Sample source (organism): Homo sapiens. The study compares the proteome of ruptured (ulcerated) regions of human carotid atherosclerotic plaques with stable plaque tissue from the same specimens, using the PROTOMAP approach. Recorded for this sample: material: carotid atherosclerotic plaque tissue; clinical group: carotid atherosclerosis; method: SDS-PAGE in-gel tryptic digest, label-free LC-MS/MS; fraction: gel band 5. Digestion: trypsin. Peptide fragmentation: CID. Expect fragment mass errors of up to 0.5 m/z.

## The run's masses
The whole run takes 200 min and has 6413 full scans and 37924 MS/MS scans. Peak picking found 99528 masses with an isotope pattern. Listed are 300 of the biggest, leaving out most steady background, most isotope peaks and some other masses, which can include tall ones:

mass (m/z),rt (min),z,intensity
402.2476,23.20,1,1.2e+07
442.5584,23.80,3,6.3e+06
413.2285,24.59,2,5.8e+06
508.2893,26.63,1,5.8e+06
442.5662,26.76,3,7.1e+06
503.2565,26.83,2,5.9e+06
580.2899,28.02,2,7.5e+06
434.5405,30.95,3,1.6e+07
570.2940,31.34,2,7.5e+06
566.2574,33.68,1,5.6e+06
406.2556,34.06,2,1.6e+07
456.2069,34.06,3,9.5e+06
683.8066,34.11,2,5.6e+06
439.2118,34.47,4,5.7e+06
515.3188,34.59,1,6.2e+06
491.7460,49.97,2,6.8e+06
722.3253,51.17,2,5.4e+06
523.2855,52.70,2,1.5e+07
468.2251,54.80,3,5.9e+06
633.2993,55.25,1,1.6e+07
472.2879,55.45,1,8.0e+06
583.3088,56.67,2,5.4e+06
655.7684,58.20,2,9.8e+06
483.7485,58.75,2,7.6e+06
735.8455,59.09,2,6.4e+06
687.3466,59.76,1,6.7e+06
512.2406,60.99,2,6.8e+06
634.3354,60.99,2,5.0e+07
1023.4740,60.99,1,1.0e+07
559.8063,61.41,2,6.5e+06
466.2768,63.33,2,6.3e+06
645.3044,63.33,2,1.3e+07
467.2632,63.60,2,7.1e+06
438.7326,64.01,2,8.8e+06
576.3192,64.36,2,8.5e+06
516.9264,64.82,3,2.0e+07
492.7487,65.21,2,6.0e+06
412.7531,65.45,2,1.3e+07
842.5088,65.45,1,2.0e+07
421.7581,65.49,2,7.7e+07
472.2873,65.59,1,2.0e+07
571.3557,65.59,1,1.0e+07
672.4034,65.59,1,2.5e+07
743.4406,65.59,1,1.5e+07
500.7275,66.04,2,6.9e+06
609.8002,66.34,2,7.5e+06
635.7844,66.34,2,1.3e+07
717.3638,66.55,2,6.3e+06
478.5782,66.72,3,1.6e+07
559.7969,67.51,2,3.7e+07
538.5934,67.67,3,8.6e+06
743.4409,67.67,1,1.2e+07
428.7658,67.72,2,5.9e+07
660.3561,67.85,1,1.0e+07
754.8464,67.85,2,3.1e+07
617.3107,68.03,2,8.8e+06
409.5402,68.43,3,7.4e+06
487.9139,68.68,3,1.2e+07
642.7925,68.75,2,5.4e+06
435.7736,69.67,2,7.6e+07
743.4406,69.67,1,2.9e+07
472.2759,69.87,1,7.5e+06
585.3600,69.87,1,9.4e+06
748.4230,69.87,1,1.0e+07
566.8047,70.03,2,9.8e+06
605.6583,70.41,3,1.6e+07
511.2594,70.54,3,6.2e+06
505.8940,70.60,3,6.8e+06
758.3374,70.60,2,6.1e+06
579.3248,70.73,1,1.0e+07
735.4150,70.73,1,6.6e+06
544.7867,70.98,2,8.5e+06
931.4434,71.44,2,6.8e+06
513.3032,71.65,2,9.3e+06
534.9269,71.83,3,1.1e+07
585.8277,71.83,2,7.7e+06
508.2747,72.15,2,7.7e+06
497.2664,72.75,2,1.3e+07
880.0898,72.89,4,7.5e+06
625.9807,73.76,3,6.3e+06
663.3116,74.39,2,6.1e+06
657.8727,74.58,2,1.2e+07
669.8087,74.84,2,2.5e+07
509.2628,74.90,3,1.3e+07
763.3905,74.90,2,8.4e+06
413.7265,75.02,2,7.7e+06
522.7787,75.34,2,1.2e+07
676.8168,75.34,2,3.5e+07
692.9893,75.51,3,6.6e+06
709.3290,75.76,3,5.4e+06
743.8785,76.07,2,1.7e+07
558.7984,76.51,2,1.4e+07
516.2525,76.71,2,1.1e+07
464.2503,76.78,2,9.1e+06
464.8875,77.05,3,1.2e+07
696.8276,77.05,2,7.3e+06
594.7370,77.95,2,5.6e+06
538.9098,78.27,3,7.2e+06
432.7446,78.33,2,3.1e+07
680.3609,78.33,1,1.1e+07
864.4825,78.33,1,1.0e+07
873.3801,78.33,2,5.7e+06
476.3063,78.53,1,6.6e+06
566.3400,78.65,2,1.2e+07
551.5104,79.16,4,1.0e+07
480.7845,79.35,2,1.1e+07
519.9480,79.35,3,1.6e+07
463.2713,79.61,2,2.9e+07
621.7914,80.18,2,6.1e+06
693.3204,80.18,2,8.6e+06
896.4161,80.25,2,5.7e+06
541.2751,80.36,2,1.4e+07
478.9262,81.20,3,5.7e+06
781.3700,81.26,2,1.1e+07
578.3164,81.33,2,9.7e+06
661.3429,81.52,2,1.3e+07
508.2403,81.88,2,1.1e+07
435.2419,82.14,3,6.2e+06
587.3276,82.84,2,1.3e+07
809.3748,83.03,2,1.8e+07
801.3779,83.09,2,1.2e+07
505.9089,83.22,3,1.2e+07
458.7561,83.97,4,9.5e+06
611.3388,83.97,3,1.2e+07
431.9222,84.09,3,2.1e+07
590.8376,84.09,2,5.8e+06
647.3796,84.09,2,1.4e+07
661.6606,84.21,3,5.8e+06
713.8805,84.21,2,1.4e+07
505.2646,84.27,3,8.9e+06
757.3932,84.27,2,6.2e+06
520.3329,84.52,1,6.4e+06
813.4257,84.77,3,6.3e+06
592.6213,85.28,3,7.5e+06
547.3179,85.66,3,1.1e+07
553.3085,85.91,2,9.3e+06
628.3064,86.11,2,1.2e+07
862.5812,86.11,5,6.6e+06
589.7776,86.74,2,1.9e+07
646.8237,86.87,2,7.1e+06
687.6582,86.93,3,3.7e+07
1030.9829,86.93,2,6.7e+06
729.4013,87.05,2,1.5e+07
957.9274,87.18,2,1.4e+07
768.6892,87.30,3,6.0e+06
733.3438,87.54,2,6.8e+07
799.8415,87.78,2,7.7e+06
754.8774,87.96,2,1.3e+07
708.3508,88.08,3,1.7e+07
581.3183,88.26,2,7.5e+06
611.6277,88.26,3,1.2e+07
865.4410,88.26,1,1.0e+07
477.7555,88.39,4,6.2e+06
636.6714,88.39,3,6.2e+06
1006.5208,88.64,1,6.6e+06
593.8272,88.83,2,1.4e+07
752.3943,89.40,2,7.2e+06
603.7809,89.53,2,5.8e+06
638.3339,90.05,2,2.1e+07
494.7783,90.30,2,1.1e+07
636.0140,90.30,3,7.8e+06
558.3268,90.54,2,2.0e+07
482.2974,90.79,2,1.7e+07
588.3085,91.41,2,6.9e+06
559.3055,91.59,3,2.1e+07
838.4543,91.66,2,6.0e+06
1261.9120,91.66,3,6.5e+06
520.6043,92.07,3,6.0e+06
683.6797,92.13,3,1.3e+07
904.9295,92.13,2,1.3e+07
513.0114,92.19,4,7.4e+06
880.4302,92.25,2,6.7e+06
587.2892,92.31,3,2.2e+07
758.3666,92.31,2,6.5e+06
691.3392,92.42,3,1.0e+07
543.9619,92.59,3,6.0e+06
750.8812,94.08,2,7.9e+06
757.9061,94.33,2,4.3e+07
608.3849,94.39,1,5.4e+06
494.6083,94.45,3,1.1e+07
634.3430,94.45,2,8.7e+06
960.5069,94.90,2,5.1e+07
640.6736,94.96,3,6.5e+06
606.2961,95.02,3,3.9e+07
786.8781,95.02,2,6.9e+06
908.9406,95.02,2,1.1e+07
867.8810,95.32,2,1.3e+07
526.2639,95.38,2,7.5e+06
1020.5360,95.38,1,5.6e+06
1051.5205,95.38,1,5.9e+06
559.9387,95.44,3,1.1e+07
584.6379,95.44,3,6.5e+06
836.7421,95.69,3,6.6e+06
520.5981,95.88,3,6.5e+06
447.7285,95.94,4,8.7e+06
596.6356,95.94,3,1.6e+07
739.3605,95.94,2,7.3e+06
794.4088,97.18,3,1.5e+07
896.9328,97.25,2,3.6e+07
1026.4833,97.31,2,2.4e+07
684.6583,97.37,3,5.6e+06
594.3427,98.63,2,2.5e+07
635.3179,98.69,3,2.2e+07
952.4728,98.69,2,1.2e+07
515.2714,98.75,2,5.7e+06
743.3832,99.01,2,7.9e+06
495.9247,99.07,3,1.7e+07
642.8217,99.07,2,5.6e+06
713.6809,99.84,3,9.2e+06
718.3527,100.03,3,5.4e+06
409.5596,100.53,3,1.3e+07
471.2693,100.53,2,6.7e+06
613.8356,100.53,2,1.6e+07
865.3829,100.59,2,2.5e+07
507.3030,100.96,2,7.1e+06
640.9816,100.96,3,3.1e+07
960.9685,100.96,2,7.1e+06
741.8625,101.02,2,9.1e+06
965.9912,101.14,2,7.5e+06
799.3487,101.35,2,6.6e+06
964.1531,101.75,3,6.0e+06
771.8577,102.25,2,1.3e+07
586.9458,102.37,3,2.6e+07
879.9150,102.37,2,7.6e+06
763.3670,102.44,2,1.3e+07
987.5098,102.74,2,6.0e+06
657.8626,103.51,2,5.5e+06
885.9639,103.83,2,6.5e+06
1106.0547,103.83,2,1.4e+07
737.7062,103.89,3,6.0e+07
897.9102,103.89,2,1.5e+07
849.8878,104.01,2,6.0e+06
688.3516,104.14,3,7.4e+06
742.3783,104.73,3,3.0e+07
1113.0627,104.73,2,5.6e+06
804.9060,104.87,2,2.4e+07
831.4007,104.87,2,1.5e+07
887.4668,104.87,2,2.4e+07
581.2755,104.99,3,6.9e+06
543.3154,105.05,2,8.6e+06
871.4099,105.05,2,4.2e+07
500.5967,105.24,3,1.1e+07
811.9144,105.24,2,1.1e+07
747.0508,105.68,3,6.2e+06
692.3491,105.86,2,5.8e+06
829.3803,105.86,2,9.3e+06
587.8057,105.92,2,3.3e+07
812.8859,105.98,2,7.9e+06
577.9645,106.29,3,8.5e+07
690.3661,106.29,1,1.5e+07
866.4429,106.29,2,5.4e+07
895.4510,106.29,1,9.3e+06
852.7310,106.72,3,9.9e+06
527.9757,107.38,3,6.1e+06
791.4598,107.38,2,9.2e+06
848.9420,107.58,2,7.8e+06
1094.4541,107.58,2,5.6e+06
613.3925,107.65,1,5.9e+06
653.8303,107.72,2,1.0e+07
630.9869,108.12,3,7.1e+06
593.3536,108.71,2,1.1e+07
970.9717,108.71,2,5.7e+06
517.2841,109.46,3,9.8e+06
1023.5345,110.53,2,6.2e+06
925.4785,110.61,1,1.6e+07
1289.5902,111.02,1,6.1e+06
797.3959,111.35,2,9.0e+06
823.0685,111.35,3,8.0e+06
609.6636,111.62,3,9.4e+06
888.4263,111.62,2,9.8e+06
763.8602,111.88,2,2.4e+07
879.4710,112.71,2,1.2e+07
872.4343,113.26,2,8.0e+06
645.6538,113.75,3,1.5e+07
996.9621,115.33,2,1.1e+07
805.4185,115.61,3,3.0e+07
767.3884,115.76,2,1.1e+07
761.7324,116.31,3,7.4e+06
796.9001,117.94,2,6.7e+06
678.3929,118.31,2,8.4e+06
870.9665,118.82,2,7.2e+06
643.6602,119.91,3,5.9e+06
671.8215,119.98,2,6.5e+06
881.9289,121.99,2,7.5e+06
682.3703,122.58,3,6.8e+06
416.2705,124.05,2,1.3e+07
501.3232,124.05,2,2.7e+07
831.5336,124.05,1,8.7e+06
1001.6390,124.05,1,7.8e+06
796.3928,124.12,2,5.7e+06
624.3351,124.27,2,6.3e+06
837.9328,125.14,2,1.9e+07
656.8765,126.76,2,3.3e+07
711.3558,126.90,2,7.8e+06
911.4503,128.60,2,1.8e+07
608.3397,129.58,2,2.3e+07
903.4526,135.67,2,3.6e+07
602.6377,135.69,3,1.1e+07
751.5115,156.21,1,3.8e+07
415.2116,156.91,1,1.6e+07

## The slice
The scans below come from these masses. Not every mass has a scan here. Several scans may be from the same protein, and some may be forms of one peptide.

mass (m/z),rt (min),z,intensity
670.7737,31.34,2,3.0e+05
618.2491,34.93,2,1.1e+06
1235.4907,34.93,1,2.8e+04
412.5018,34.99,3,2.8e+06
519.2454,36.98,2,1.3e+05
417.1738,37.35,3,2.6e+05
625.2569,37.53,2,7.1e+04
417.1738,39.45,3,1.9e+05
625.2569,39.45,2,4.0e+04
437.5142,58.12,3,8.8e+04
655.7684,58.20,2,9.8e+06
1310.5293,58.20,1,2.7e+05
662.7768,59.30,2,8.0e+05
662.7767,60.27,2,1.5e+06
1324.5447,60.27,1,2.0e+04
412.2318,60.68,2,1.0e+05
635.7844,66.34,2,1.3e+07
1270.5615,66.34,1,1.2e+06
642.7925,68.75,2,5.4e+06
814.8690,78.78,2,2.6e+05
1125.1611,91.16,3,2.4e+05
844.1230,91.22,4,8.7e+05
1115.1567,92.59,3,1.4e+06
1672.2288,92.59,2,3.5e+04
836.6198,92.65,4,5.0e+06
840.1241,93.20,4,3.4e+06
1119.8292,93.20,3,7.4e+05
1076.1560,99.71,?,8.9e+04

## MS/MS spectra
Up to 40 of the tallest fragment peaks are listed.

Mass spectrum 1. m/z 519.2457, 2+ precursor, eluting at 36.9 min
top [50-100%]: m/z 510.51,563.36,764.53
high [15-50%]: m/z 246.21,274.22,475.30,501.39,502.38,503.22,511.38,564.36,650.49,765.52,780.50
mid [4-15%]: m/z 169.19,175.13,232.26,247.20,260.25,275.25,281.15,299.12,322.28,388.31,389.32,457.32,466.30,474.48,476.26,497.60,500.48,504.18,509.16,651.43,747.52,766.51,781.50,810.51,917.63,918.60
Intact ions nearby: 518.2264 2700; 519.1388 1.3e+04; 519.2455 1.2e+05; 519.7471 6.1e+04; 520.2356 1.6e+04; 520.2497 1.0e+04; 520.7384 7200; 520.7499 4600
Proposed peptides:
#1 C[Propionamide]VNSPGSFR, 0.75
#2 something else, 0.25
Interpreted peaks:
- y1, 175.13
- a2, 246.21
- b2, 274.22
- y2, 322.28
- b3, 388.31
- b3 isotope, 389.32
- b4-H2O, 457.32
- y4, 466.30
- b4, 475.30
- b4 isotope, 476.26
- prec-H2O^2+, 510.51
- y5, 563.36
- y5 isotope, 564.36
- y6, 650.49
- y6 isotope, 651.43
- y7-NH3, 747.52
- y7, 764.53
- y7 isotope, 765.52

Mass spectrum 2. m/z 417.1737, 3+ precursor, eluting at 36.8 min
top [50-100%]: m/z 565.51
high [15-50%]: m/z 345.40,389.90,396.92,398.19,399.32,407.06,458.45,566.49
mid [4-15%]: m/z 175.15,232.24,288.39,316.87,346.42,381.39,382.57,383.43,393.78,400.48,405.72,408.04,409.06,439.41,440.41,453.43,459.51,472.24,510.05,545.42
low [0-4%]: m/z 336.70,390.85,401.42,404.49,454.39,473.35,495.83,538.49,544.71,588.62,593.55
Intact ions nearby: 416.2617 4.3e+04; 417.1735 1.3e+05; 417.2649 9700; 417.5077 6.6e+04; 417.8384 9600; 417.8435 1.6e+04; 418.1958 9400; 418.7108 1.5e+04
Proposed peptides:
#1 C[Propionamide]C[Carbamidomethyl]HC[Carbamidomethyl]C[Carbamidomethyl]LLGR, 0.75
#2 something else, 0.25
Interpreted peaks:
- y1, 175.15
- y2, 232.24
- y3, 345.40
- y6^2+, 389.90
- b5^2+, 396.92
- b6^2+, 453.43
- y4 or y7^2+, 458.45
- b3, 472.24

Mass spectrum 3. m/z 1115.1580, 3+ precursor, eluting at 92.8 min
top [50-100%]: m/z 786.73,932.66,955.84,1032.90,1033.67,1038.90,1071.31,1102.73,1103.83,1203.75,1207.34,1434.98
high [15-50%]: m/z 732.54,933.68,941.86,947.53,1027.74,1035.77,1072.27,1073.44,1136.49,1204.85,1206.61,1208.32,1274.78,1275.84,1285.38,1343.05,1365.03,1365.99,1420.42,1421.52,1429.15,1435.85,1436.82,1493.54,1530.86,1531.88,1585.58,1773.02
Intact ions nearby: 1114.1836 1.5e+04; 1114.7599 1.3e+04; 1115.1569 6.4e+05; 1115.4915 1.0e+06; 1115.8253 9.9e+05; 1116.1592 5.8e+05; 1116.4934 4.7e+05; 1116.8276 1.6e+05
Proposed peptides:
#1 MVQEQC[Carbamidomethyl]C[Carbamidomethyl]HSQLEELHC[Carbamidomethyl]ATGISLANEQDR, 0.90
Interpreted peaks:
- y6, 732.54
- y14^2+, 786.73
- y8, 932.66
- y8 isotope, 933.68
- b15^2+, 955.84
- y9-H2O, 1027.74
- b16^2+, 1035.77
- y26^3+, 1038.90
- b17^2+, 1071.31
- y10, 1102.73
- y10 isotope, 1103.83
- y20^2+, 1136.49
- y11, 1203.75
- b20^2+, 1206.61
- y12, 1274.78
- y23^2+, 1365.03
- y13, 1434.98
- y13 isotope, 1435.85
- y25^2+, 1493.54
- b12, 1530.86
- b12 isotope, 1531.88
- b27^2+, 1585.58
- b14, 1773.02

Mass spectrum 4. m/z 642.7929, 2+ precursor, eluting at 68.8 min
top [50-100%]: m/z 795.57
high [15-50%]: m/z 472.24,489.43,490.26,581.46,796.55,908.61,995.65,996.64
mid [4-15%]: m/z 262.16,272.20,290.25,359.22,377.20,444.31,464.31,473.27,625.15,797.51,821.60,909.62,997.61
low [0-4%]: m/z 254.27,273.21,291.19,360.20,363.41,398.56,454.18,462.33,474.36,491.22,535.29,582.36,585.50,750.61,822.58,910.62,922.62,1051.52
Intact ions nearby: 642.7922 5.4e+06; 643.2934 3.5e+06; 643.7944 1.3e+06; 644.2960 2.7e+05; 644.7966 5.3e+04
Proposed peptides: no confident match

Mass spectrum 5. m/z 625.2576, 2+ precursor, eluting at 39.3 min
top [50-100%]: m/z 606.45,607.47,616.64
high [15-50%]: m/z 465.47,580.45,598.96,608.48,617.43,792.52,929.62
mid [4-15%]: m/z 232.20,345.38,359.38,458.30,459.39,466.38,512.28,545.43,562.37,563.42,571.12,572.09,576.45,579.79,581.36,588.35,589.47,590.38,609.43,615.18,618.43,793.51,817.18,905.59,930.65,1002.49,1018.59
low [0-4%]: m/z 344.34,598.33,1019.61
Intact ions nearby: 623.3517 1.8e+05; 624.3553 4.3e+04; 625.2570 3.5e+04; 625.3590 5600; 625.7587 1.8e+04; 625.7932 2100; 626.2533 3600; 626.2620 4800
Proposed peptides:
#1 C[Carbamidomethyl]C[Carbamidomethyl]HC[Carbamidomethyl]C[Propionamide]LLGR, 0.70
#2 something else, 0.30
Interpreted peaks:
- y2, 232.20
- y3, 345.38
- b3, 458.30
- b3 isotope, 459.39
- y7^2+, 465.47
- y8^2+, 545.43
- prec-H2O^2+, 616.64
- y6, 792.52
- y6 isotope, 793.51
- b6, 905.59
- y7, 929.62
- y7 isotope, 930.65
- b7, 1018.59
- b7 isotope, 1019.61

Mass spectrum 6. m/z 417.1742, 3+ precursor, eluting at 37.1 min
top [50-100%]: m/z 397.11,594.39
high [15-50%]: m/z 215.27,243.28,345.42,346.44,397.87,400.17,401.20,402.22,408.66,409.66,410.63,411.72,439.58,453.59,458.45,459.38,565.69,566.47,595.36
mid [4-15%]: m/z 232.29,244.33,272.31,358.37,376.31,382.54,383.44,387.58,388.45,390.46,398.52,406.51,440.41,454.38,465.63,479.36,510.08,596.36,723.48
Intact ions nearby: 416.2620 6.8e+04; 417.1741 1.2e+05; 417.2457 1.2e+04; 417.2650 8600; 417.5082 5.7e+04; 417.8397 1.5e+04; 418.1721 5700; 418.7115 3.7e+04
Proposed peptides: unknown

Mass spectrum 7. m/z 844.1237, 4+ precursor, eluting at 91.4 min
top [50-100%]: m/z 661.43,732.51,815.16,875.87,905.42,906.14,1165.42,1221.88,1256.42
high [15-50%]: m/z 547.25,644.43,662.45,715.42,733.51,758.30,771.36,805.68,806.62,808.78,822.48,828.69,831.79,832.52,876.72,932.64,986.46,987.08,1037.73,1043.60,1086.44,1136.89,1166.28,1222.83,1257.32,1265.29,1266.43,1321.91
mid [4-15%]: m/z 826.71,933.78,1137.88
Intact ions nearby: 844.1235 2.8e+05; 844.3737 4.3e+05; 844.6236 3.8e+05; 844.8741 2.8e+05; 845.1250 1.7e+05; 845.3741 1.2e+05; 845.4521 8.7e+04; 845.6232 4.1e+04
Proposed peptides:
#1 M[Oxidation]VQEQC[Propionamide]C[Carbamidomethyl]HSQLEELHC[Carbamidomethyl]ATGISLANEQDR, 0.30
#2 something else, 0.70
Interpreted peaks:
- y4, 547.25
- y5-NH3, 644.43
- y5, 661.43
- y5 isotope, 662.45
- y6-NH3, 715.42
- y6, 732.51
- y6 isotope, 733.51
- b20^3+, 815.16
- b23^3+, 905.42
- y8, 932.64
- y8 isotope, 933.78
- b25^3+, 986.46
- y26^3+, 1043.60
- b17^2+ or b8-NH3, 1086.44
- b18^2+, 1136.89
- b19^2+, 1165.42
- b20^2+, 1221.88
- b21^2+, 1265.29
- b22^2+, 1321.91

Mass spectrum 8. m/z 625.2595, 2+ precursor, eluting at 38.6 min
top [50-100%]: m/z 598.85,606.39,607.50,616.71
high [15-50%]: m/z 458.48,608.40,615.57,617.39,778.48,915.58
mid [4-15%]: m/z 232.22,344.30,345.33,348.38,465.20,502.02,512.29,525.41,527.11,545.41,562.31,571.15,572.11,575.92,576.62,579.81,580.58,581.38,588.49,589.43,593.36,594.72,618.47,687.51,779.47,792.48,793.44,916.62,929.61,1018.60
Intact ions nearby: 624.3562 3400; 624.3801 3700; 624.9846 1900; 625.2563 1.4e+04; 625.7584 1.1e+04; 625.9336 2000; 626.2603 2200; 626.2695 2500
Proposed peptides:
#1 C[Propionamide]C[Carbamidomethyl]HC[Carbamidomethyl]C[Carbamidomethyl]LLGR, 0.90
Interpreted peaks:
- y2, 232.22
- y3, 345.33
- y4, 458.48
- prec-H2O^2+, 616.71
- y5, 618.47
- y6, 778.48
- y6 isotope, 779.47
- y7, 915.58
- y7 isotope, 916.62
- b7, 1018.60

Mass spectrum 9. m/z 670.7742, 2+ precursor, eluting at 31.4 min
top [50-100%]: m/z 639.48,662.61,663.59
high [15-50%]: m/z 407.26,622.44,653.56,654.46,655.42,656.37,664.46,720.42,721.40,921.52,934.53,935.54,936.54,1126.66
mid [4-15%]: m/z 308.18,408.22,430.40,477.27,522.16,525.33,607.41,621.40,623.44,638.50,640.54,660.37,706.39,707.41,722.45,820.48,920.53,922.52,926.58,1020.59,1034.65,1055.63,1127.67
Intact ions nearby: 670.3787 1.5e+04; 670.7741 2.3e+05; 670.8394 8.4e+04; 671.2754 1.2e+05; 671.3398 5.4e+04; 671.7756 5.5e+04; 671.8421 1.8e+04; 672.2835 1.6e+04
Proposed peptides:
#1 M[Oxidation]C[Carbamidomethyl]VDVNEC[Propionamide]QR, 0.50
#2 something else, 0.50
Interpreted peaks:
- b2, 308.18
- b3, 407.26
- y3, 477.27
- b4, 522.16
- b5, 621.40
- a6, 707.41
- y5, 720.42
- y7, 934.53

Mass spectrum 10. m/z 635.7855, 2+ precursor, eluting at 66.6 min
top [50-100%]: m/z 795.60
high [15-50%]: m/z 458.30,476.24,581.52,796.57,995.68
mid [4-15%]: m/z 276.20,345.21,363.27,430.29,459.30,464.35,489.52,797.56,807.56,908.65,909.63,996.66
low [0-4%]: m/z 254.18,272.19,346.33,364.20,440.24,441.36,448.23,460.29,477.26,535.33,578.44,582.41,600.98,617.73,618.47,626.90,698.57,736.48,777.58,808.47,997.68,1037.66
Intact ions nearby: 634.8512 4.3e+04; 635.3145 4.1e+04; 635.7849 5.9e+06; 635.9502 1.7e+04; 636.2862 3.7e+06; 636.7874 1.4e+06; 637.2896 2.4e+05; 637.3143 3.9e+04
Proposed peptides:
#1 DC[Carbamidomethyl]SLPYATESK, 0.99
Interpreted peaks:
- b2, 276.20
- b3-H2O, 345.21
- b3 or y3, 363.27
- a4, 448.23
- b4-H2O, 458.30
- b4-H2O isotope, 459.30
- y4, 464.35
- b4, 476.24
- b4 isotope, 477.26
- y9-H2O^2+, 489.52
- y5, 535.33
- y10^2+, 578.44
- b6, 736.48
- y7, 795.60
- y7 isotope, 796.57
- b7, 807.56
- b7 isotope, 808.47
- y8, 908.65
- y8 isotope, 909.63
- y9, 995.68
- y9 isotope, 996.66

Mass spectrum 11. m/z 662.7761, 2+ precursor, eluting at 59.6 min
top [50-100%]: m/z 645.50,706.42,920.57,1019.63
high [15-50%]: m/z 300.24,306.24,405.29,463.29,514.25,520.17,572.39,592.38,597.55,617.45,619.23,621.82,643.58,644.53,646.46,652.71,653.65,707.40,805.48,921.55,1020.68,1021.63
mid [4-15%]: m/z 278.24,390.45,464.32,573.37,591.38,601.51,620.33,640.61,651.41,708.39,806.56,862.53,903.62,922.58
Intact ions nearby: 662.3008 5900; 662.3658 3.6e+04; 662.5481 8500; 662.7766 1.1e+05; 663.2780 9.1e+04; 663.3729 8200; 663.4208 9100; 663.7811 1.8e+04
Proposed peptides:
#1 MC[Propionamide]VDVNEC[Carbamidomethyl]QR, 0.90
Interpreted peaks:
- a2, 278.24
- b2, 306.24
- b3, 405.29
- y3, 463.29
- y3 isotope, 464.32
- b4, 520.17
- a5, 591.38
- y4, 592.38
- y9^2+, 597.55
- b5, 619.23
- b5 isotope, 620.33
- y5, 706.42
- y5 isotope, 707.40
- y6, 805.48
- y6 isotope, 806.56
- b7, 862.53
- y7, 920.57
- y7 isotope, 921.55
- y8, 1019.63
- y8 isotope, 1020.68

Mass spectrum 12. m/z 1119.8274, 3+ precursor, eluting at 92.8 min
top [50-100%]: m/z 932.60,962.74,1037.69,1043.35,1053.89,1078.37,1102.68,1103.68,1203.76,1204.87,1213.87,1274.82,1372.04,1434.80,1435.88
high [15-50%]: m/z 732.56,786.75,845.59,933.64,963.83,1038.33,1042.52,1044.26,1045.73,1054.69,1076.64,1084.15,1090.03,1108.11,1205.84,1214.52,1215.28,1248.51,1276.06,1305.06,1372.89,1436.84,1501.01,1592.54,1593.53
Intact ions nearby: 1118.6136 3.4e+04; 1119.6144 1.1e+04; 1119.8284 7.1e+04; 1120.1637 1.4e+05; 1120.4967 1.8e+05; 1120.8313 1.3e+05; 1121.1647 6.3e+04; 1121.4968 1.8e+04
Proposed peptides:
#1 MVQEQC[Propionamide]C[Carbamidomethyl]HSQLEELHC[Carbamidomethyl]ATGISLANEQDR, 0.35
#2 something else, 0.65
Interpreted peaks:
- y6, 732.56
- y14^2+, 786.75
- y7, 845.59
- y8, 932.60
- y8 isotope, 933.64
- b15^2+, 962.74
- b16^2+, 1042.52
- y9, 1045.73
- b17^2+, 1078.37
- y10, 1102.68
- y10 isotope, 1103.68
- y11, 1203.76
- b20^2+, 1213.87
- y12, 1274.82
- y23^2+, 1372.04
- y13, 1434.80
- b27^2+, 1592.54

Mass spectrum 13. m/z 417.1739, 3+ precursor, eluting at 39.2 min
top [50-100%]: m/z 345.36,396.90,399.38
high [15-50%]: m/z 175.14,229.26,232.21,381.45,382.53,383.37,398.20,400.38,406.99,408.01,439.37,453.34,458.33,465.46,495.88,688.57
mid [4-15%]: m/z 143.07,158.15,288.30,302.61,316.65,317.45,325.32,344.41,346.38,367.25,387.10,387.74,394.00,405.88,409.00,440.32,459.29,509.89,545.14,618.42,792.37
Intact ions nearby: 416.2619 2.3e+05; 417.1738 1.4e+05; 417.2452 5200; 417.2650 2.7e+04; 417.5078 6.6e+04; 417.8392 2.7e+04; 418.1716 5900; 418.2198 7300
The same neutral mass as scan 8, at another charge. A modification may sit on another residue here, which would move the fragments between the two sites. The peaks in common include that scan's y2, y3 and y4.
Proposed peptides:
#1 C[Carbamidomethyl]C[Carbamidomethyl]HC[Carbamidomethyl]C[Propionamide]LLGR, 0.75
#2 something else, 0.25
Interpreted peaks:
- y1-NH3, 158.15
- y1, 175.14
- y2, 232.21
- y5^2+, 316.65
- y3, 345.36
- y6^2+ or b5^2+, 396.90
- b6^2+, 453.34
- y4, 458.33
- y4 isotope, 459.29
- y7^2+, 465.46
- b7^2+, 509.89

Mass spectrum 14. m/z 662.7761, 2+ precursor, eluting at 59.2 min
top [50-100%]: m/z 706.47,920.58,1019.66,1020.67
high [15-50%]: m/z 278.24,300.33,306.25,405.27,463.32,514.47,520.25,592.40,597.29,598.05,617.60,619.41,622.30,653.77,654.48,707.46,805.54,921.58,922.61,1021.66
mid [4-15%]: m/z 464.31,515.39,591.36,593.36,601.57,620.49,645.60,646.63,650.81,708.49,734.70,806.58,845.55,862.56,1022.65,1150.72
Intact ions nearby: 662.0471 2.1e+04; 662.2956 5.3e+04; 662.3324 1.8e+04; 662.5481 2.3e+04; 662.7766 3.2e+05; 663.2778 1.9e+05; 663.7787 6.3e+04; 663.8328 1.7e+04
The same precursor as scan 11 and at about the same time. Shared peaks include that scan's b5, b7, y3, y4, y5, y6, y7 and y8.
Proposed peptides:
#1 MC[Propionamide]VDVNEC[Carbamidomethyl]QR, 0.90
Interpreted peaks:
- a2, 278.24
- b2, 306.25
- b3, 405.27
- y3, 463.32
- y3 isotope, 464.31
- b4, 520.25
- a5, 591.36
- y4, 592.40
- b5, 619.41
- b5 isotope, 620.49
- prec-H2O^2+, 653.77
- y5, 706.47
- y5 isotope, 707.46
- y6, 805.54
- y6 isotope, 806.58
- b7-NH3, 845.55
- b7, 862.56
- y7, 920.58
- y7 isotope, 921.58
- y8, 1019.66
- y8 isotope, 1020.67
- b9, 1150.72

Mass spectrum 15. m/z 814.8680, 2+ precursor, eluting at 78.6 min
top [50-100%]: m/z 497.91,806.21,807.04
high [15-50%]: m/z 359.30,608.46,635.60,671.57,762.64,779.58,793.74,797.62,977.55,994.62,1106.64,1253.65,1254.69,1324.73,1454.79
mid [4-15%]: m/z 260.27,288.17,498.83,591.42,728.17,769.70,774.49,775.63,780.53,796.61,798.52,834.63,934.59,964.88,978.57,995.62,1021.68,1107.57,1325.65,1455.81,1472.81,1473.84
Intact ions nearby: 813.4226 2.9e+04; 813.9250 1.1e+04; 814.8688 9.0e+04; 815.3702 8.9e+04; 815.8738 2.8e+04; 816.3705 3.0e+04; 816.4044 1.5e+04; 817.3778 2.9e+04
Proposed peptides:
#1 C[Propionamide]LAFEC[Carbamidomethyl]PENYRR, 0.75
#2 something else, 0.25
Interpreted peaks:
- a2, 260.27
- b2, 288.17
- b3, 359.30
- y7^2+, 497.91
- y4-NH3, 591.42
- y4, 608.46
- y10^2+, 671.57
- y11^2+ or b11^2+, 728.17
- prec-H2O^2+, 806.21
- y6, 834.63
- y7-NH3, 977.55
- y7-NH3 isotope, 978.57
- y7, 994.62
- y7 isotope, 995.62
- y8-NH3, 1106.64
- y8-NH3 isotope, 1107.57
- y9-NH3, 1253.65
- y9-NH3 isotope, 1254.69
- y10-NH3, 1324.73
- y10-NH3 isotope, 1325.65
- y11, 1454.79
- y11 isotope, 1455.81

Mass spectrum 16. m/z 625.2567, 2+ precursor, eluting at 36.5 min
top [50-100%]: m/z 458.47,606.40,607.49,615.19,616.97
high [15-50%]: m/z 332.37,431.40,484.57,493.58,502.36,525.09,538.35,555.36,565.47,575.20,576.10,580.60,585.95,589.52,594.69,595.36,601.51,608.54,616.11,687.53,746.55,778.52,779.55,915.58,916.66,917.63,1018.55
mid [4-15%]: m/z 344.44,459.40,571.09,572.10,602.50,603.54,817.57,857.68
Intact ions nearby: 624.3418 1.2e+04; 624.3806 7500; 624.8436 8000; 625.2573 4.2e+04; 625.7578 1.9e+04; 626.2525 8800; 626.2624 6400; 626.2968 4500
Same precursor as scan 8, but 2 min earlier. The peaks in common include scan 8's b7, y4, y6 and y7.
Proposed peptides:
#1 C[Propionamide]C[Carbamidomethyl]HC[Carbamidomethyl]C[Carbamidomethyl]LLGR, 0.70
#2 something else, 0.30
Interpreted peaks:
- y4, 458.47
- y4 isotope, 459.40
- y8^2+ or b8^2+, 538.35
- y5-NH3, 601.51
- y5-NH3 isotope, 602.50
- y6, 778.52
- y6 isotope, 779.55
- y7, 915.58
- b7, 1018.55

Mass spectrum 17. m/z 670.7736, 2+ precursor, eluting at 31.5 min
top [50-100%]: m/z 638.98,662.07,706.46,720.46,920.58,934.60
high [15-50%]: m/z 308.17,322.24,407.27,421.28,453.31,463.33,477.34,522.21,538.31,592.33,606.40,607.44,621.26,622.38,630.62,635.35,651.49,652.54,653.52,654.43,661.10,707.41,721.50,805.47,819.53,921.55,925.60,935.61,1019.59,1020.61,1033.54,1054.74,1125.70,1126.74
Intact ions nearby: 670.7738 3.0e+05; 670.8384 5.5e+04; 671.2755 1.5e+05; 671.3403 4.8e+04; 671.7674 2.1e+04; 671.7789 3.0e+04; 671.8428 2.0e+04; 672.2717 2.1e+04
Compared with scan 11, this peptide measures about 15.99 Da heavier. The peaks in common include scan 11's y3, y4, y5, y6, y7 and y8. Moved by the same mass: that scan's b2 to 322.24, b3 to 421.28, b5 to 635.35.
Proposed peptides:
#1 M[Oxidation]C[Propionamide]VDVNEC[Carbamidomethyl]QR, 0.90
Interpreted peaks:
- b2, 322.24
- b3, 421.28
- y3, 463.33
- y4, 592.33
- b5, 635.35
- prec-H2O^2+, 662.07
- y5, 706.46
- y5 isotope, 707.41
- y6, 805.47
- y7, 920.58
- y7 isotope, 921.55
- y8, 1019.59
- y8 isotope, 1020.61

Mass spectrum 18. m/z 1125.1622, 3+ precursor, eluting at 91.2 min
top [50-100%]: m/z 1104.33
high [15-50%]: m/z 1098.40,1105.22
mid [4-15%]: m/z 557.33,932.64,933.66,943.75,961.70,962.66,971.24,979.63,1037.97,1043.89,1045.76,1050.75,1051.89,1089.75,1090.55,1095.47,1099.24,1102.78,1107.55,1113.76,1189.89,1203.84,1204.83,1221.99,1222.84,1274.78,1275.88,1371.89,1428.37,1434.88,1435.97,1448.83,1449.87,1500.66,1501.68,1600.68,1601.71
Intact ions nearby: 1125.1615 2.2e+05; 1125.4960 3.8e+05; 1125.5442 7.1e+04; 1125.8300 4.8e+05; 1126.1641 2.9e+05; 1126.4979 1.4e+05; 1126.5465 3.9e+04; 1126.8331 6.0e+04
Proposed peptides:
#1 M[Oxidation]VQEQC[Carbamidomethyl]C[Carbamidomethyl]HSQLEE[Methyl]LHC[Carbamidomethyl]ATGISLANEQDR, 0.10
#2 M[Oxidation]VQEQC[Carbamidomethyl]C[Carbamidomethyl]HSQLE[Methyl]ELHC[Carbamidomethyl]ATGISLANEQDR, 0.10
#3 M[Oxidation]VQE[Methyl]QC[Carbamidomethyl]C[Carbamidomethyl]HSQLEELHC[Carbamidomethyl]ATGISLANEQDR, 0.10
#4 something else, 0.70
Interpreted peaks, assuming the first:
- y8, 932.64
- y8 isotope, 933.66
- b15-H2O^2+, 961.70
- y9, 1045.76
- b16^2+, 1050.75
- b8, 1089.75
- y10, 1102.78
- y11, 1203.84
- y11 isotope, 1204.83
- b20^2+, 1221.99
- y12, 1274.78
- y12 isotope, 1275.88
- y23^2+, 1371.89
- y13, 1434.88
- b27^2+, 1600.68

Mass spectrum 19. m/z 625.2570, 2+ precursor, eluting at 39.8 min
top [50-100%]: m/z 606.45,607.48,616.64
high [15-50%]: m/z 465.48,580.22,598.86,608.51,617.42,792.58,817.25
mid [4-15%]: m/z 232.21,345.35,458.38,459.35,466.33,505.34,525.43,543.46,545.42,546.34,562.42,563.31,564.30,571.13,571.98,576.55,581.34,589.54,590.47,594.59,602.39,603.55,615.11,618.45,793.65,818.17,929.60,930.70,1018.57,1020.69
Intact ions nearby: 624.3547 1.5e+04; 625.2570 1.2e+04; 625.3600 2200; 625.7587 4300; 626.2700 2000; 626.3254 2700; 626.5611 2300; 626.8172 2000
Same precursor as scan 8. A modification may sit on another residue here, which would move the fragments between the two sites. Recurring here: that scan's b7, y2 and y3.
Proposed peptides:
#1 C[Carbamidomethyl]C[Carbamidomethyl]HC[Carbamidomethyl]C[Propionamide]LLGR, 0.75
#2 something else, 0.25
Interpreted peaks:
- y2, 232.21
- y3, 345.35
- y4 or b3, 458.38
- y7^2+, 465.48
- y8^2+, 545.42
- prec-H2O^2+, 616.64
- y6, 792.58
- y6 isotope, 793.65
- y7, 929.60
- y7 isotope, 930.70
- b7, 1018.57

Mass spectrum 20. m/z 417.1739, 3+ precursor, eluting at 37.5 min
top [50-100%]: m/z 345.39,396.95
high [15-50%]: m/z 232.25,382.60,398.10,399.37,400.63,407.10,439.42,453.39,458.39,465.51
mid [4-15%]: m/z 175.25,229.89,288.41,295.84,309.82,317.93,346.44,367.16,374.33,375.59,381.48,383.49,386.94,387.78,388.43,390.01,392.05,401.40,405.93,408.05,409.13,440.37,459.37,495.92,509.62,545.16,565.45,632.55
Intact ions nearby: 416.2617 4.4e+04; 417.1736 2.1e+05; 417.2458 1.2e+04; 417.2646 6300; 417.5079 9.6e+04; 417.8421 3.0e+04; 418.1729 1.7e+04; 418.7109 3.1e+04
Same neutral mass as scan 8, in a different charge state. A modification may sit on another residue here, which would move the fragments between the two sites. Recurring here: that scan's y2, y3 and y4.
Proposed peptides:
#1 C[Carbamidomethyl]C[Carbamidomethyl]HC[Propionamide]C[Carbamidomethyl]LLGR, 0.75
#2 something else, 0.25
Interpreted peaks:
- y1, 175.25
- y2, 232.25
- y5^2+, 309.82
- y3, 345.39
- y6^2+ or b5^2+, 396.95
- b6^2+, 453.39
- y4, 458.39
- y4 isotope, 459.37
- y7^2+, 465.51

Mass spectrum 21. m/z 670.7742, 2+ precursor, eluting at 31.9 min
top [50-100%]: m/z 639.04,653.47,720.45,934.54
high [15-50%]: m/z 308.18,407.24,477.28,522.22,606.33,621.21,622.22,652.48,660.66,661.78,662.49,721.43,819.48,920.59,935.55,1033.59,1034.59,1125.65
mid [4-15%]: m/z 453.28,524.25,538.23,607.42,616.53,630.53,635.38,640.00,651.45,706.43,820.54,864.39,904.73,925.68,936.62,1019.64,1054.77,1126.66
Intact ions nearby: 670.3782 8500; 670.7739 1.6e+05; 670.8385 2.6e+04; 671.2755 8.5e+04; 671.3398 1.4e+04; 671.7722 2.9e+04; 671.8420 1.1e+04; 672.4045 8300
Proposed peptides:
#1 M[Oxidation]C[Carbamidomethyl]VDVNEC[Propionamide]QR, 0.70
#2 something else, 0.30
Interpreted peaks:
- b2, 308.18
- b3, 407.24
- y3, 477.28
- b4, 522.22
- y4, 606.33
- b5, 621.21
- b5 isotope, 622.22
- prec-H2O^2+, 661.78
- y5, 720.45
- y5 isotope, 721.43
- y6, 819.48
- y6 isotope, 820.54
- b7, 864.39
- y7, 934.54
- y7 isotope, 935.55
- y8, 1033.59
- y8 isotope, 1034.59

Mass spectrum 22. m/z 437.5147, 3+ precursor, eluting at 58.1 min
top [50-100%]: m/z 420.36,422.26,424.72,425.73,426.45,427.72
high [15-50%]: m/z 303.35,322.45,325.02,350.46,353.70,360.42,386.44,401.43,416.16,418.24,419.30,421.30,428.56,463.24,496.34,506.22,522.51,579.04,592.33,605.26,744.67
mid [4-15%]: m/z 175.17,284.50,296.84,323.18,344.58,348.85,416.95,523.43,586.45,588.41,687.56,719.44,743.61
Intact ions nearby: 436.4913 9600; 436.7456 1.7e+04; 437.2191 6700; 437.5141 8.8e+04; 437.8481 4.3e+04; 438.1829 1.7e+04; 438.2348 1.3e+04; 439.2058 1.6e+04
Compared with scan 11, the neutral mass is about 14.02 Da lighter. The peaks in common include that scan's y3 and y4. Shifted by that mass: scan 11's b4 to 506.22, b5 to 605.26.
Proposed peptides:
#1 MC[Carbamidomethyl]VDVNEC[Carbamidomethyl]QR, 0.90
Interpreted peaks:
- y1, 175.17
- y4^2+, 296.84
- b5^2+ or y2, 303.35
- y5^2+, 353.70
- b6^2+, 360.42
- b7^2+, 424.72
- y3, 463.24
- b4, 506.22
- y4, 592.33
- b5, 605.26
- b6, 719.44

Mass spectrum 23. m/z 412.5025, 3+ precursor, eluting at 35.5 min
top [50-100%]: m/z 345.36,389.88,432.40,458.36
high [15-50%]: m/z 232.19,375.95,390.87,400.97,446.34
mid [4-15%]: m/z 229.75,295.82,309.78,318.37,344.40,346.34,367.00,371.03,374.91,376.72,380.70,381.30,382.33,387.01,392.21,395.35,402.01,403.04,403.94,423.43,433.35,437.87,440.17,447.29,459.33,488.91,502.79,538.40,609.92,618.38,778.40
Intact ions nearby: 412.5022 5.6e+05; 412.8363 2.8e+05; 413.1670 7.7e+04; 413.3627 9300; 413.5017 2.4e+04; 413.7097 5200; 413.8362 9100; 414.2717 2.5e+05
Against scan 8, the neutral mass is about 14.02 Da lighter. Shared peaks include that scan's y2, y3 and y5.
Proposed peptides:
#1 C[Carbamidomethyl]C[Carbamidomethyl]HC[Carbamidomethyl]C[Carbamidomethyl]LLGR, 0.99
Interpreted peaks:
- y2, 232.19
- b4^2+ or y5^2+, 309.78
- y3, 345.36
- y6^2+ or b5^2+, 389.88
- b3-H2O, 440.17
- b6^2+, 446.34
- y4 or y7^2+, 458.36
- b7^2+, 502.79
- y8^2+, 538.40
- y5, 618.38

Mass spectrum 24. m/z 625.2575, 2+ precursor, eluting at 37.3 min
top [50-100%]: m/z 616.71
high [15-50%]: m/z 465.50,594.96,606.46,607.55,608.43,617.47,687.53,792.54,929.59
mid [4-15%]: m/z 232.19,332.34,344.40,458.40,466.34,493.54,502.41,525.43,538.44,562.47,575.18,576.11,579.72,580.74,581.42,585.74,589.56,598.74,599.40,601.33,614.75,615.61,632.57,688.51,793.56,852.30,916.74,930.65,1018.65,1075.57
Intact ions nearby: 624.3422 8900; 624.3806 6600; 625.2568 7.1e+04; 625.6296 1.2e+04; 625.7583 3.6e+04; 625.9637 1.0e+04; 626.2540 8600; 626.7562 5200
The same precursor as scan 8. A modification may sit on another residue here, which would move the fragments between the two sites. Recurring here: scan 8's b7, y2 and y4.
Proposed peptides:
#1 C[Carbamidomethyl]C[Carbamidomethyl]HC[Propionamide]C[Carbamidomethyl]LLGR, 0.75
#2 something else, 0.25
Interpreted peaks:
- y2, 232.19
- y4, 458.40
- y7^2+, 465.50
- b8^2+, 538.44
- prec-H2O^2+, 616.71
- y6, 792.54
- y6 isotope, 793.56
- y7, 929.59
- y7 isotope, 930.65
- b7, 1018.65
- b8, 1075.57

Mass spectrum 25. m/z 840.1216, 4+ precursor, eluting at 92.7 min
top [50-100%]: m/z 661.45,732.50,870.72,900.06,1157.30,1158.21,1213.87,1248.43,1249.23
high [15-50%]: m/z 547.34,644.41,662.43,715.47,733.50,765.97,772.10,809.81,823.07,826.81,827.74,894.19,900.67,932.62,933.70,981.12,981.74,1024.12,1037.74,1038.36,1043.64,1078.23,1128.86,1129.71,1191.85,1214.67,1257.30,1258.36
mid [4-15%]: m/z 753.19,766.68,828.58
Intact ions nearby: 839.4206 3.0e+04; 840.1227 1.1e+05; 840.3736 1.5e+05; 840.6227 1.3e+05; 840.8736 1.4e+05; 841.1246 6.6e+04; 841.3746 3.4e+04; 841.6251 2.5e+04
Proposed peptides:
#1 MVQEQC[Propionamide]C[Carbamidomethyl]HSQLEELHC[Carbamidomethyl]ATGISLANEQDR, 0.30
#2 something else, 0.70
Interpreted peaks:
- y4, 547.34
- y5-NH3, 644.41
- y5, 661.45
- y5 isotope, 662.43
- y6-NH3, 715.47
- y6, 732.50
- y6 isotope, 733.50
- b19^3+, 772.10
- b20^3+, 809.81
- b14^2+, 894.19
- b23^3+, 900.06
- y8, 932.62
- y8 isotope, 933.70
- b25^3+, 981.12
- b17^2+, 1078.23
- b18^2+, 1128.86
- b19^2+, 1157.30
- b20^2+, 1213.87
- b21^2+, 1257.30

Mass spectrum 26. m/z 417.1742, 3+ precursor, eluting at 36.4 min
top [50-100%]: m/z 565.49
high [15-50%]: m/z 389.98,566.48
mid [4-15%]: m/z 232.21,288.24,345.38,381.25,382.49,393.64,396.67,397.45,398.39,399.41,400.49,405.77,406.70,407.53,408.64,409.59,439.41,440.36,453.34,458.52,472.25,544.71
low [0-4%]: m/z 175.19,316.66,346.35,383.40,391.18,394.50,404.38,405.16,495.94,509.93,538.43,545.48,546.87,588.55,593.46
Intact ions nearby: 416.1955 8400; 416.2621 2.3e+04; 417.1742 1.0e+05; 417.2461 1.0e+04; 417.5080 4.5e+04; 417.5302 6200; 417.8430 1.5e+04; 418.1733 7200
Proposed peptides:
#1 C[Propionamide]C[Carbamidomethyl]HC[Carbamidomethyl]C[Carbamidomethyl]LLGR, 0.75
#2 something else, 0.25
Interpreted peaks:
- y1, 175.19
- y2, 232.21
- y3, 345.38
- y6^2+, 389.98
- y7^2+ or y4, 458.52
- b3, 472.25

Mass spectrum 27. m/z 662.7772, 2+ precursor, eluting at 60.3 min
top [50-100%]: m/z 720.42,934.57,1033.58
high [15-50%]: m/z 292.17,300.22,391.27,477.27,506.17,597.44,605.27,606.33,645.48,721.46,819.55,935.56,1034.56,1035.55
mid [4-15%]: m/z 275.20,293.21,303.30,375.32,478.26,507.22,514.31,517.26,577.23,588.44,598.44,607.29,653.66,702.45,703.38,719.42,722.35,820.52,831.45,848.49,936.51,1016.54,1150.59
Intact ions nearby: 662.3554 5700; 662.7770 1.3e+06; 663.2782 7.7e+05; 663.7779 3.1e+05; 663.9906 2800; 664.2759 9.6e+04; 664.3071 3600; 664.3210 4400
Against scan 22, the neutral mass is about 14.02 Da heavier. Shared peaks include scan 22's b4, b5 and b6. Shifted by that mass: that scan's y3 to 477.27.
Proposed peptides:
#1 MC[Carbamidomethyl]VDVNEC[Propionamide]QR, 0.90
Interpreted peaks:
- b2-NH3, 275.20
- b2, 292.17
- y2, 303.30
- b3, 391.27
- y3, 477.27
- b4, 506.17
- b4 isotope, 507.22
- y8^2+, 517.26
- y9^2+, 597.44
- b5, 605.27
- prec-H2O^2+, 653.66
- b6, 719.42
- y5, 720.42
- y5 isotope, 721.46
- y6, 819.55
- y6 isotope, 820.52
- b7-NH3, 831.45
- b7, 848.49
- y7, 934.57
- y7 isotope, 935.56
- y8-NH3, 1016.54
- y8, 1033.58
- y8 isotope, 1034.56
- b9, 1150.59

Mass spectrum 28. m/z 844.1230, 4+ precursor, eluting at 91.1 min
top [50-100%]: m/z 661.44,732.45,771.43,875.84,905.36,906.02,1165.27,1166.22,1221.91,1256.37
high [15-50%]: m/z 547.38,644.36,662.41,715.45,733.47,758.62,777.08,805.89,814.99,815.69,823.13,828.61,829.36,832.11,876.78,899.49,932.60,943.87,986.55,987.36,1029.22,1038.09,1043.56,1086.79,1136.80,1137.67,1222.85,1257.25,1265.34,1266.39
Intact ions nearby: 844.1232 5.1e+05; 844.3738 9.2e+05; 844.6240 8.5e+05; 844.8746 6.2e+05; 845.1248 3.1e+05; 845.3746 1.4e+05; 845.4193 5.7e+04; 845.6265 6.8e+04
Proposed peptides:
#1 M[Oxidation]VQEQC[Propionamide]C[Carbamidomethyl]HSQLEELHC[Carbamidomethyl]ATGISLANEQDR, 0.30
#2 something else, 0.70
Interpreted peaks:
- y4, 547.38
- y5-NH3, 644.36
- y5, 661.44
- y5 isotope, 662.41
- y6-NH3, 715.45
- y6, 732.45
- y6 isotope, 733.47
- b20^3+, 814.99
- b23^3+, 905.36
- y8, 932.60
- b25^3+, 986.55
- y26^3+, 1043.56
- b18^2+, 1136.80
- b19^2+, 1165.27
- b20^2+, 1221.91
- b21^2+, 1265.34

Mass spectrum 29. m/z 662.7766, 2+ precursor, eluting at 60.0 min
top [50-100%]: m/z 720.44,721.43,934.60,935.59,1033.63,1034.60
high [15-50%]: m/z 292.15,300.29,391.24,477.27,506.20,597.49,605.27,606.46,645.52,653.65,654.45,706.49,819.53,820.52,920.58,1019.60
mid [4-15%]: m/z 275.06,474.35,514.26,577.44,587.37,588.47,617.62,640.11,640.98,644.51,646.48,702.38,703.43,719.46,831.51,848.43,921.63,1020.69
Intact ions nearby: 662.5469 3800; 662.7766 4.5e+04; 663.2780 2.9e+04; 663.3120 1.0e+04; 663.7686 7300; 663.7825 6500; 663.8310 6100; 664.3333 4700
Same precursor as scan 27 and at about the same time. The peaks in common include scan 27's b6, b7, y3, y5, y6, y7, y8 and y9^2+.
Proposed peptides:
#1 MC[Carbamidomethyl]VDVNEC[Propionamide]QR, 0.70
#2 something else, 0.30
Interpreted peaks:
- b2-NH3, 275.06
- b2, 292.15
- b3, 391.24
- y3, 477.27
- b4, 506.20
- a5, 577.44
- b5-H2O, 587.37
- y9-H2O^2+ or y4-H2O, 588.47
- y9^2+, 597.49
- b5, 605.27
- prec-H2O^2+, 653.65
- b6-NH3 or y5-H2O, 702.38
- b6, 719.46
- y5, 720.44
- y5 isotope, 721.43
- y6, 819.53
- y6 isotope, 820.52
- b7-NH3, 831.51
- b7, 848.43
- y7, 934.60
- y7 isotope, 935.59
- y8, 1033.63
- y8 isotope, 1034.60

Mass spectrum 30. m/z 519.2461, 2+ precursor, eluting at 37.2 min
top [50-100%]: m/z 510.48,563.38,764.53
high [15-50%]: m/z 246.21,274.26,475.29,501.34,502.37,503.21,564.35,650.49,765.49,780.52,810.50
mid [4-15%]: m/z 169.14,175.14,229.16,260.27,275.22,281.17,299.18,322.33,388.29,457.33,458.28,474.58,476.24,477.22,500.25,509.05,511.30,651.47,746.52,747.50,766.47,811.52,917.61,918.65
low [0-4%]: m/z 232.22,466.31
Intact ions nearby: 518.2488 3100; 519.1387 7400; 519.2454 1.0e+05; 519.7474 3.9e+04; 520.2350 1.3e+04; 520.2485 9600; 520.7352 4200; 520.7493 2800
Proposed peptides:
#1 C[Propionamide]VNSPGSFR, 0.70
#2 something else, 0.30
Interpreted peaks:
- y1, 175.14
- a2, 246.21
- b2, 274.26
- y2, 322.33
- b3, 388.29
- b4-H2O, 457.33
- y4, 466.31
- b4, 475.29
- b4 isotope, 476.24
- prec-H2O^2+, 510.48
- y5, 563.38
- y5 isotope, 564.35
- y6, 650.49
- y6 isotope, 651.47
- y7-H2O, 746.52
- y7-NH3, 747.50
- y7, 764.53
- y7 isotope, 765.49

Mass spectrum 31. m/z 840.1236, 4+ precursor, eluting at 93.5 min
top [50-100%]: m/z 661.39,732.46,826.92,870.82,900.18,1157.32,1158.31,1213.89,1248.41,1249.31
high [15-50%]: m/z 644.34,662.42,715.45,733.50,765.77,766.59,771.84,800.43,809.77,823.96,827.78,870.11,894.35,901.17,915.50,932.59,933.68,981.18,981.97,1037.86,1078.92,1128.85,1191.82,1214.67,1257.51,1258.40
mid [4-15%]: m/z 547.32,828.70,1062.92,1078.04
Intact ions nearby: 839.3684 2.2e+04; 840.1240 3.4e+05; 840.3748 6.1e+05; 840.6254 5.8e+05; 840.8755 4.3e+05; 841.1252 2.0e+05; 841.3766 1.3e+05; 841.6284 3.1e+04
Proposed peptides:
#1 MVQEQC[Carbamidomethyl]C[Carbamidomethyl]HSQLEE[Methyl]LHC[Carbamidomethyl]ATGISLANEQDR, 0.25
#2 MVQE[Methyl]QC[Carbamidomethyl]C[Carbamidomethyl]HSQLEELHC[Carbamidomethyl]ATGISLANEQDR, 0.05
#3 MVQEQC[Carbamidomethyl]C[Carbamidomethyl]HSQLE[Methyl]ELHC[Carbamidomethyl]ATGISLANEQDR, 0.05
#4 something else, 0.65
Interpreted peaks, assuming the first:
- y4, 547.32
- y5-NH3, 644.34
- y5, 661.39
- y5 isotope, 662.42
- y6, 732.46
- y6 isotope, 733.50
- b19^3+, 771.84
- b20^3+, 809.77
- b23^3+, 900.18
- y8-NH3, 915.50
- y8, 932.59
- y8 isotope, 933.68
- b25^3+, 981.18
- b17^2+, 1078.04
- b18^2+, 1128.85
- b19^2+, 1157.32
- b20^2+, 1213.89

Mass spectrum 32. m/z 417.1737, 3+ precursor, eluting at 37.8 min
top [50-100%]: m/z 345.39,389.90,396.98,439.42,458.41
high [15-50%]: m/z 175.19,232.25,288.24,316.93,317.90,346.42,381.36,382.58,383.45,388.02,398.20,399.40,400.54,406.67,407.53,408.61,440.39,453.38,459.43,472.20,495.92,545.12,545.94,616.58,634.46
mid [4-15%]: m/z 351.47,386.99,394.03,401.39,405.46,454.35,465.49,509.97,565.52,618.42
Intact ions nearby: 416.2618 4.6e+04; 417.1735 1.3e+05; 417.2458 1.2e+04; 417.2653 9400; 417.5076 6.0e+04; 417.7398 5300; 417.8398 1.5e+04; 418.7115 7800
Same neutral mass as scan 8, at another charge. A modification may sit on another residue here, which would move the fragments between the two sites. Recurring here: scan 8's y2, y3 and y5.
Proposed peptides:
#1 C[Carbamidomethyl]C[Propionamide]HC[Carbamidomethyl]C[Carbamidomethyl]LLGR, 0.75
#2 something else, 0.25
Interpreted peaks:
- y1, 175.19
- y2, 232.25
- b4^2+, 316.93
- y3, 345.39
- y6^2+, 389.90
- b5^2+, 396.98
- b6^2+, 453.38
- y4 or y7^2+, 458.41
- b3, 472.20
- b7^2+, 509.97
- y5, 618.42

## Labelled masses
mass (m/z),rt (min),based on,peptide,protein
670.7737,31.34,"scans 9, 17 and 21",M[Oxidation]C[Propionamide]VDVNEC[Carbamidomethyl]QR,FBLN1
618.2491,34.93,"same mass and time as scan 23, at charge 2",C[Carbamidomethyl]C[Carbamidomethyl]HC[Carbamidomethyl]C[Carbamidomethyl]LLGR,FBLN1
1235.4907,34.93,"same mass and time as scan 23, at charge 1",C[Carbamidomethyl]C[Carbamidomethyl]HC[Carbamidomethyl]C[Carbamidomethyl]LLGR,FBLN1
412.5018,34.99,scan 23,C[Carbamidomethyl]C[Carbamidomethyl]HC[Carbamidomethyl]C[Carbamidomethyl]LLGR,FBLN1
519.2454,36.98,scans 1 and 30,C[Propionamide]VNSPGSFR (uncertain),"FBLN1, if the peptide is right"
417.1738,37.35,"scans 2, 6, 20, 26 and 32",C[Carbamidomethyl]C[Propionamide]HC[Carbamidomethyl]C[Carbamidomethyl]LLGR (uncertain),"FBLN1, if the peptide is right"
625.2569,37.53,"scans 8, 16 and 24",C[Propionamide]C[Carbamidomethyl]HC[Carbamidomethyl]C[Carbamidomethyl]LLGR,FBLN1
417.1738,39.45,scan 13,C[Carbamidomethyl]C[Carbamidomethyl]HC[Carbamidomethyl]C[Propionamide]LLGR (uncertain),"FBLN1, if the peptide is right"
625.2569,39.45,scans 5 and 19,C[Carbamidomethyl]C[Carbamidomethyl]HC[Carbamidomethyl]C[Propionamide]LLGR (uncertain),"FBLN1, if the peptide is right"
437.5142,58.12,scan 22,MC[Carbamidomethyl]VDVNEC[Carbamidomethyl]QR,FBLN1
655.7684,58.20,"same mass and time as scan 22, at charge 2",MC[Carbamidomethyl]VDVNEC[Carbamidomethyl]QR,FBLN1
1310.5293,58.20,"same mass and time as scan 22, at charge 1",MC[Carbamidomethyl]VDVNEC[Carbamidomethyl]QR,FBLN1
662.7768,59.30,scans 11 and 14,MC[Propionamide]VDVNEC[Carbamidomethyl]QR,FBLN1
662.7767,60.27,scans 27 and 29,MC[Carbamidomethyl]VDVNEC[Propionamide]QR,FBLN1
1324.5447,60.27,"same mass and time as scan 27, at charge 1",MC[Carbamidomethyl]VDVNEC[Propionamide]QR,FBLN1
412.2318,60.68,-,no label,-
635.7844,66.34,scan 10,DC[Carbamidomethyl]SLPYATESK,FBLN1
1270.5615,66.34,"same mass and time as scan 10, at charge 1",DC[Carbamidomethyl]SLPYATESK,FBLN1
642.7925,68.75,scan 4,no label,-
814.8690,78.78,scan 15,C[Propionamide]LAFEC[Carbamidomethyl]PENYRR (uncertain),"FBLN1, if the peptide is right"
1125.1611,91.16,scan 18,M[Oxidation]VQEQC[Carbamidomethyl]C[Carbamidomethyl]HSQLEE[Methyl]LHC[Carbamidomethyl]ATGISLANEQDR (only a guess),"FBLN1, if the peptide is right"
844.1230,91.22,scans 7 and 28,M[Oxidation]VQEQC[Propionamide]C[Carbamidomethyl]HSQLEELHC[Carbamidomethyl]ATGISLANEQDR (only a guess),"FBLN1, if the peptide is right"
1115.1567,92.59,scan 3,MVQEQC[Carbamidomethyl]C[Carbamidomethyl]HSQLEELHC[Carbamidomethyl]ATGISLANEQDR,FBLN1
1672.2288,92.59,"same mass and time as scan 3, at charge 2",MVQEQC[Carbamidomethyl]C[Carbamidomethyl]HSQLEELHC[Carbamidomethyl]ATGISLANEQDR,FBLN1
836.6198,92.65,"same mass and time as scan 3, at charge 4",MVQEQC[Carbamidomethyl]C[Carbamidomethyl]HSQLEELHC[Carbamidomethyl]ATGISLANEQDR,FBLN1
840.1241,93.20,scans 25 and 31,MVQEQC[Propionamide]C[Carbamidomethyl]HSQLEELHC[Carbamidomethyl]ATGISLANEQDR (only a guess),"FBLN1, if the peptide is right"
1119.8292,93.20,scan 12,MVQEQC[Propionamide]C[Carbamidomethyl]HSQLEELHC[Carbamidomethyl]ATGISLANEQDR (only a guess),"FBLN1, if the peptide is right"
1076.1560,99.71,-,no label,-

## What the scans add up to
- Scans 3, 8, 10, 11, 14, 17, 22, 23 and 27: 4 peptides of Fibulin-1 (FBLN1, P23142). These scans cover residues 49-59, 63-90, 109-117 and 396-405 of its 703 residues. Scans 1, 2, 5, 7, 9, 12, 13, 15, 16, 18, 19, 20, 21, 24, 25, 26, 28, 29, 30, 31 and 32 may belong here too.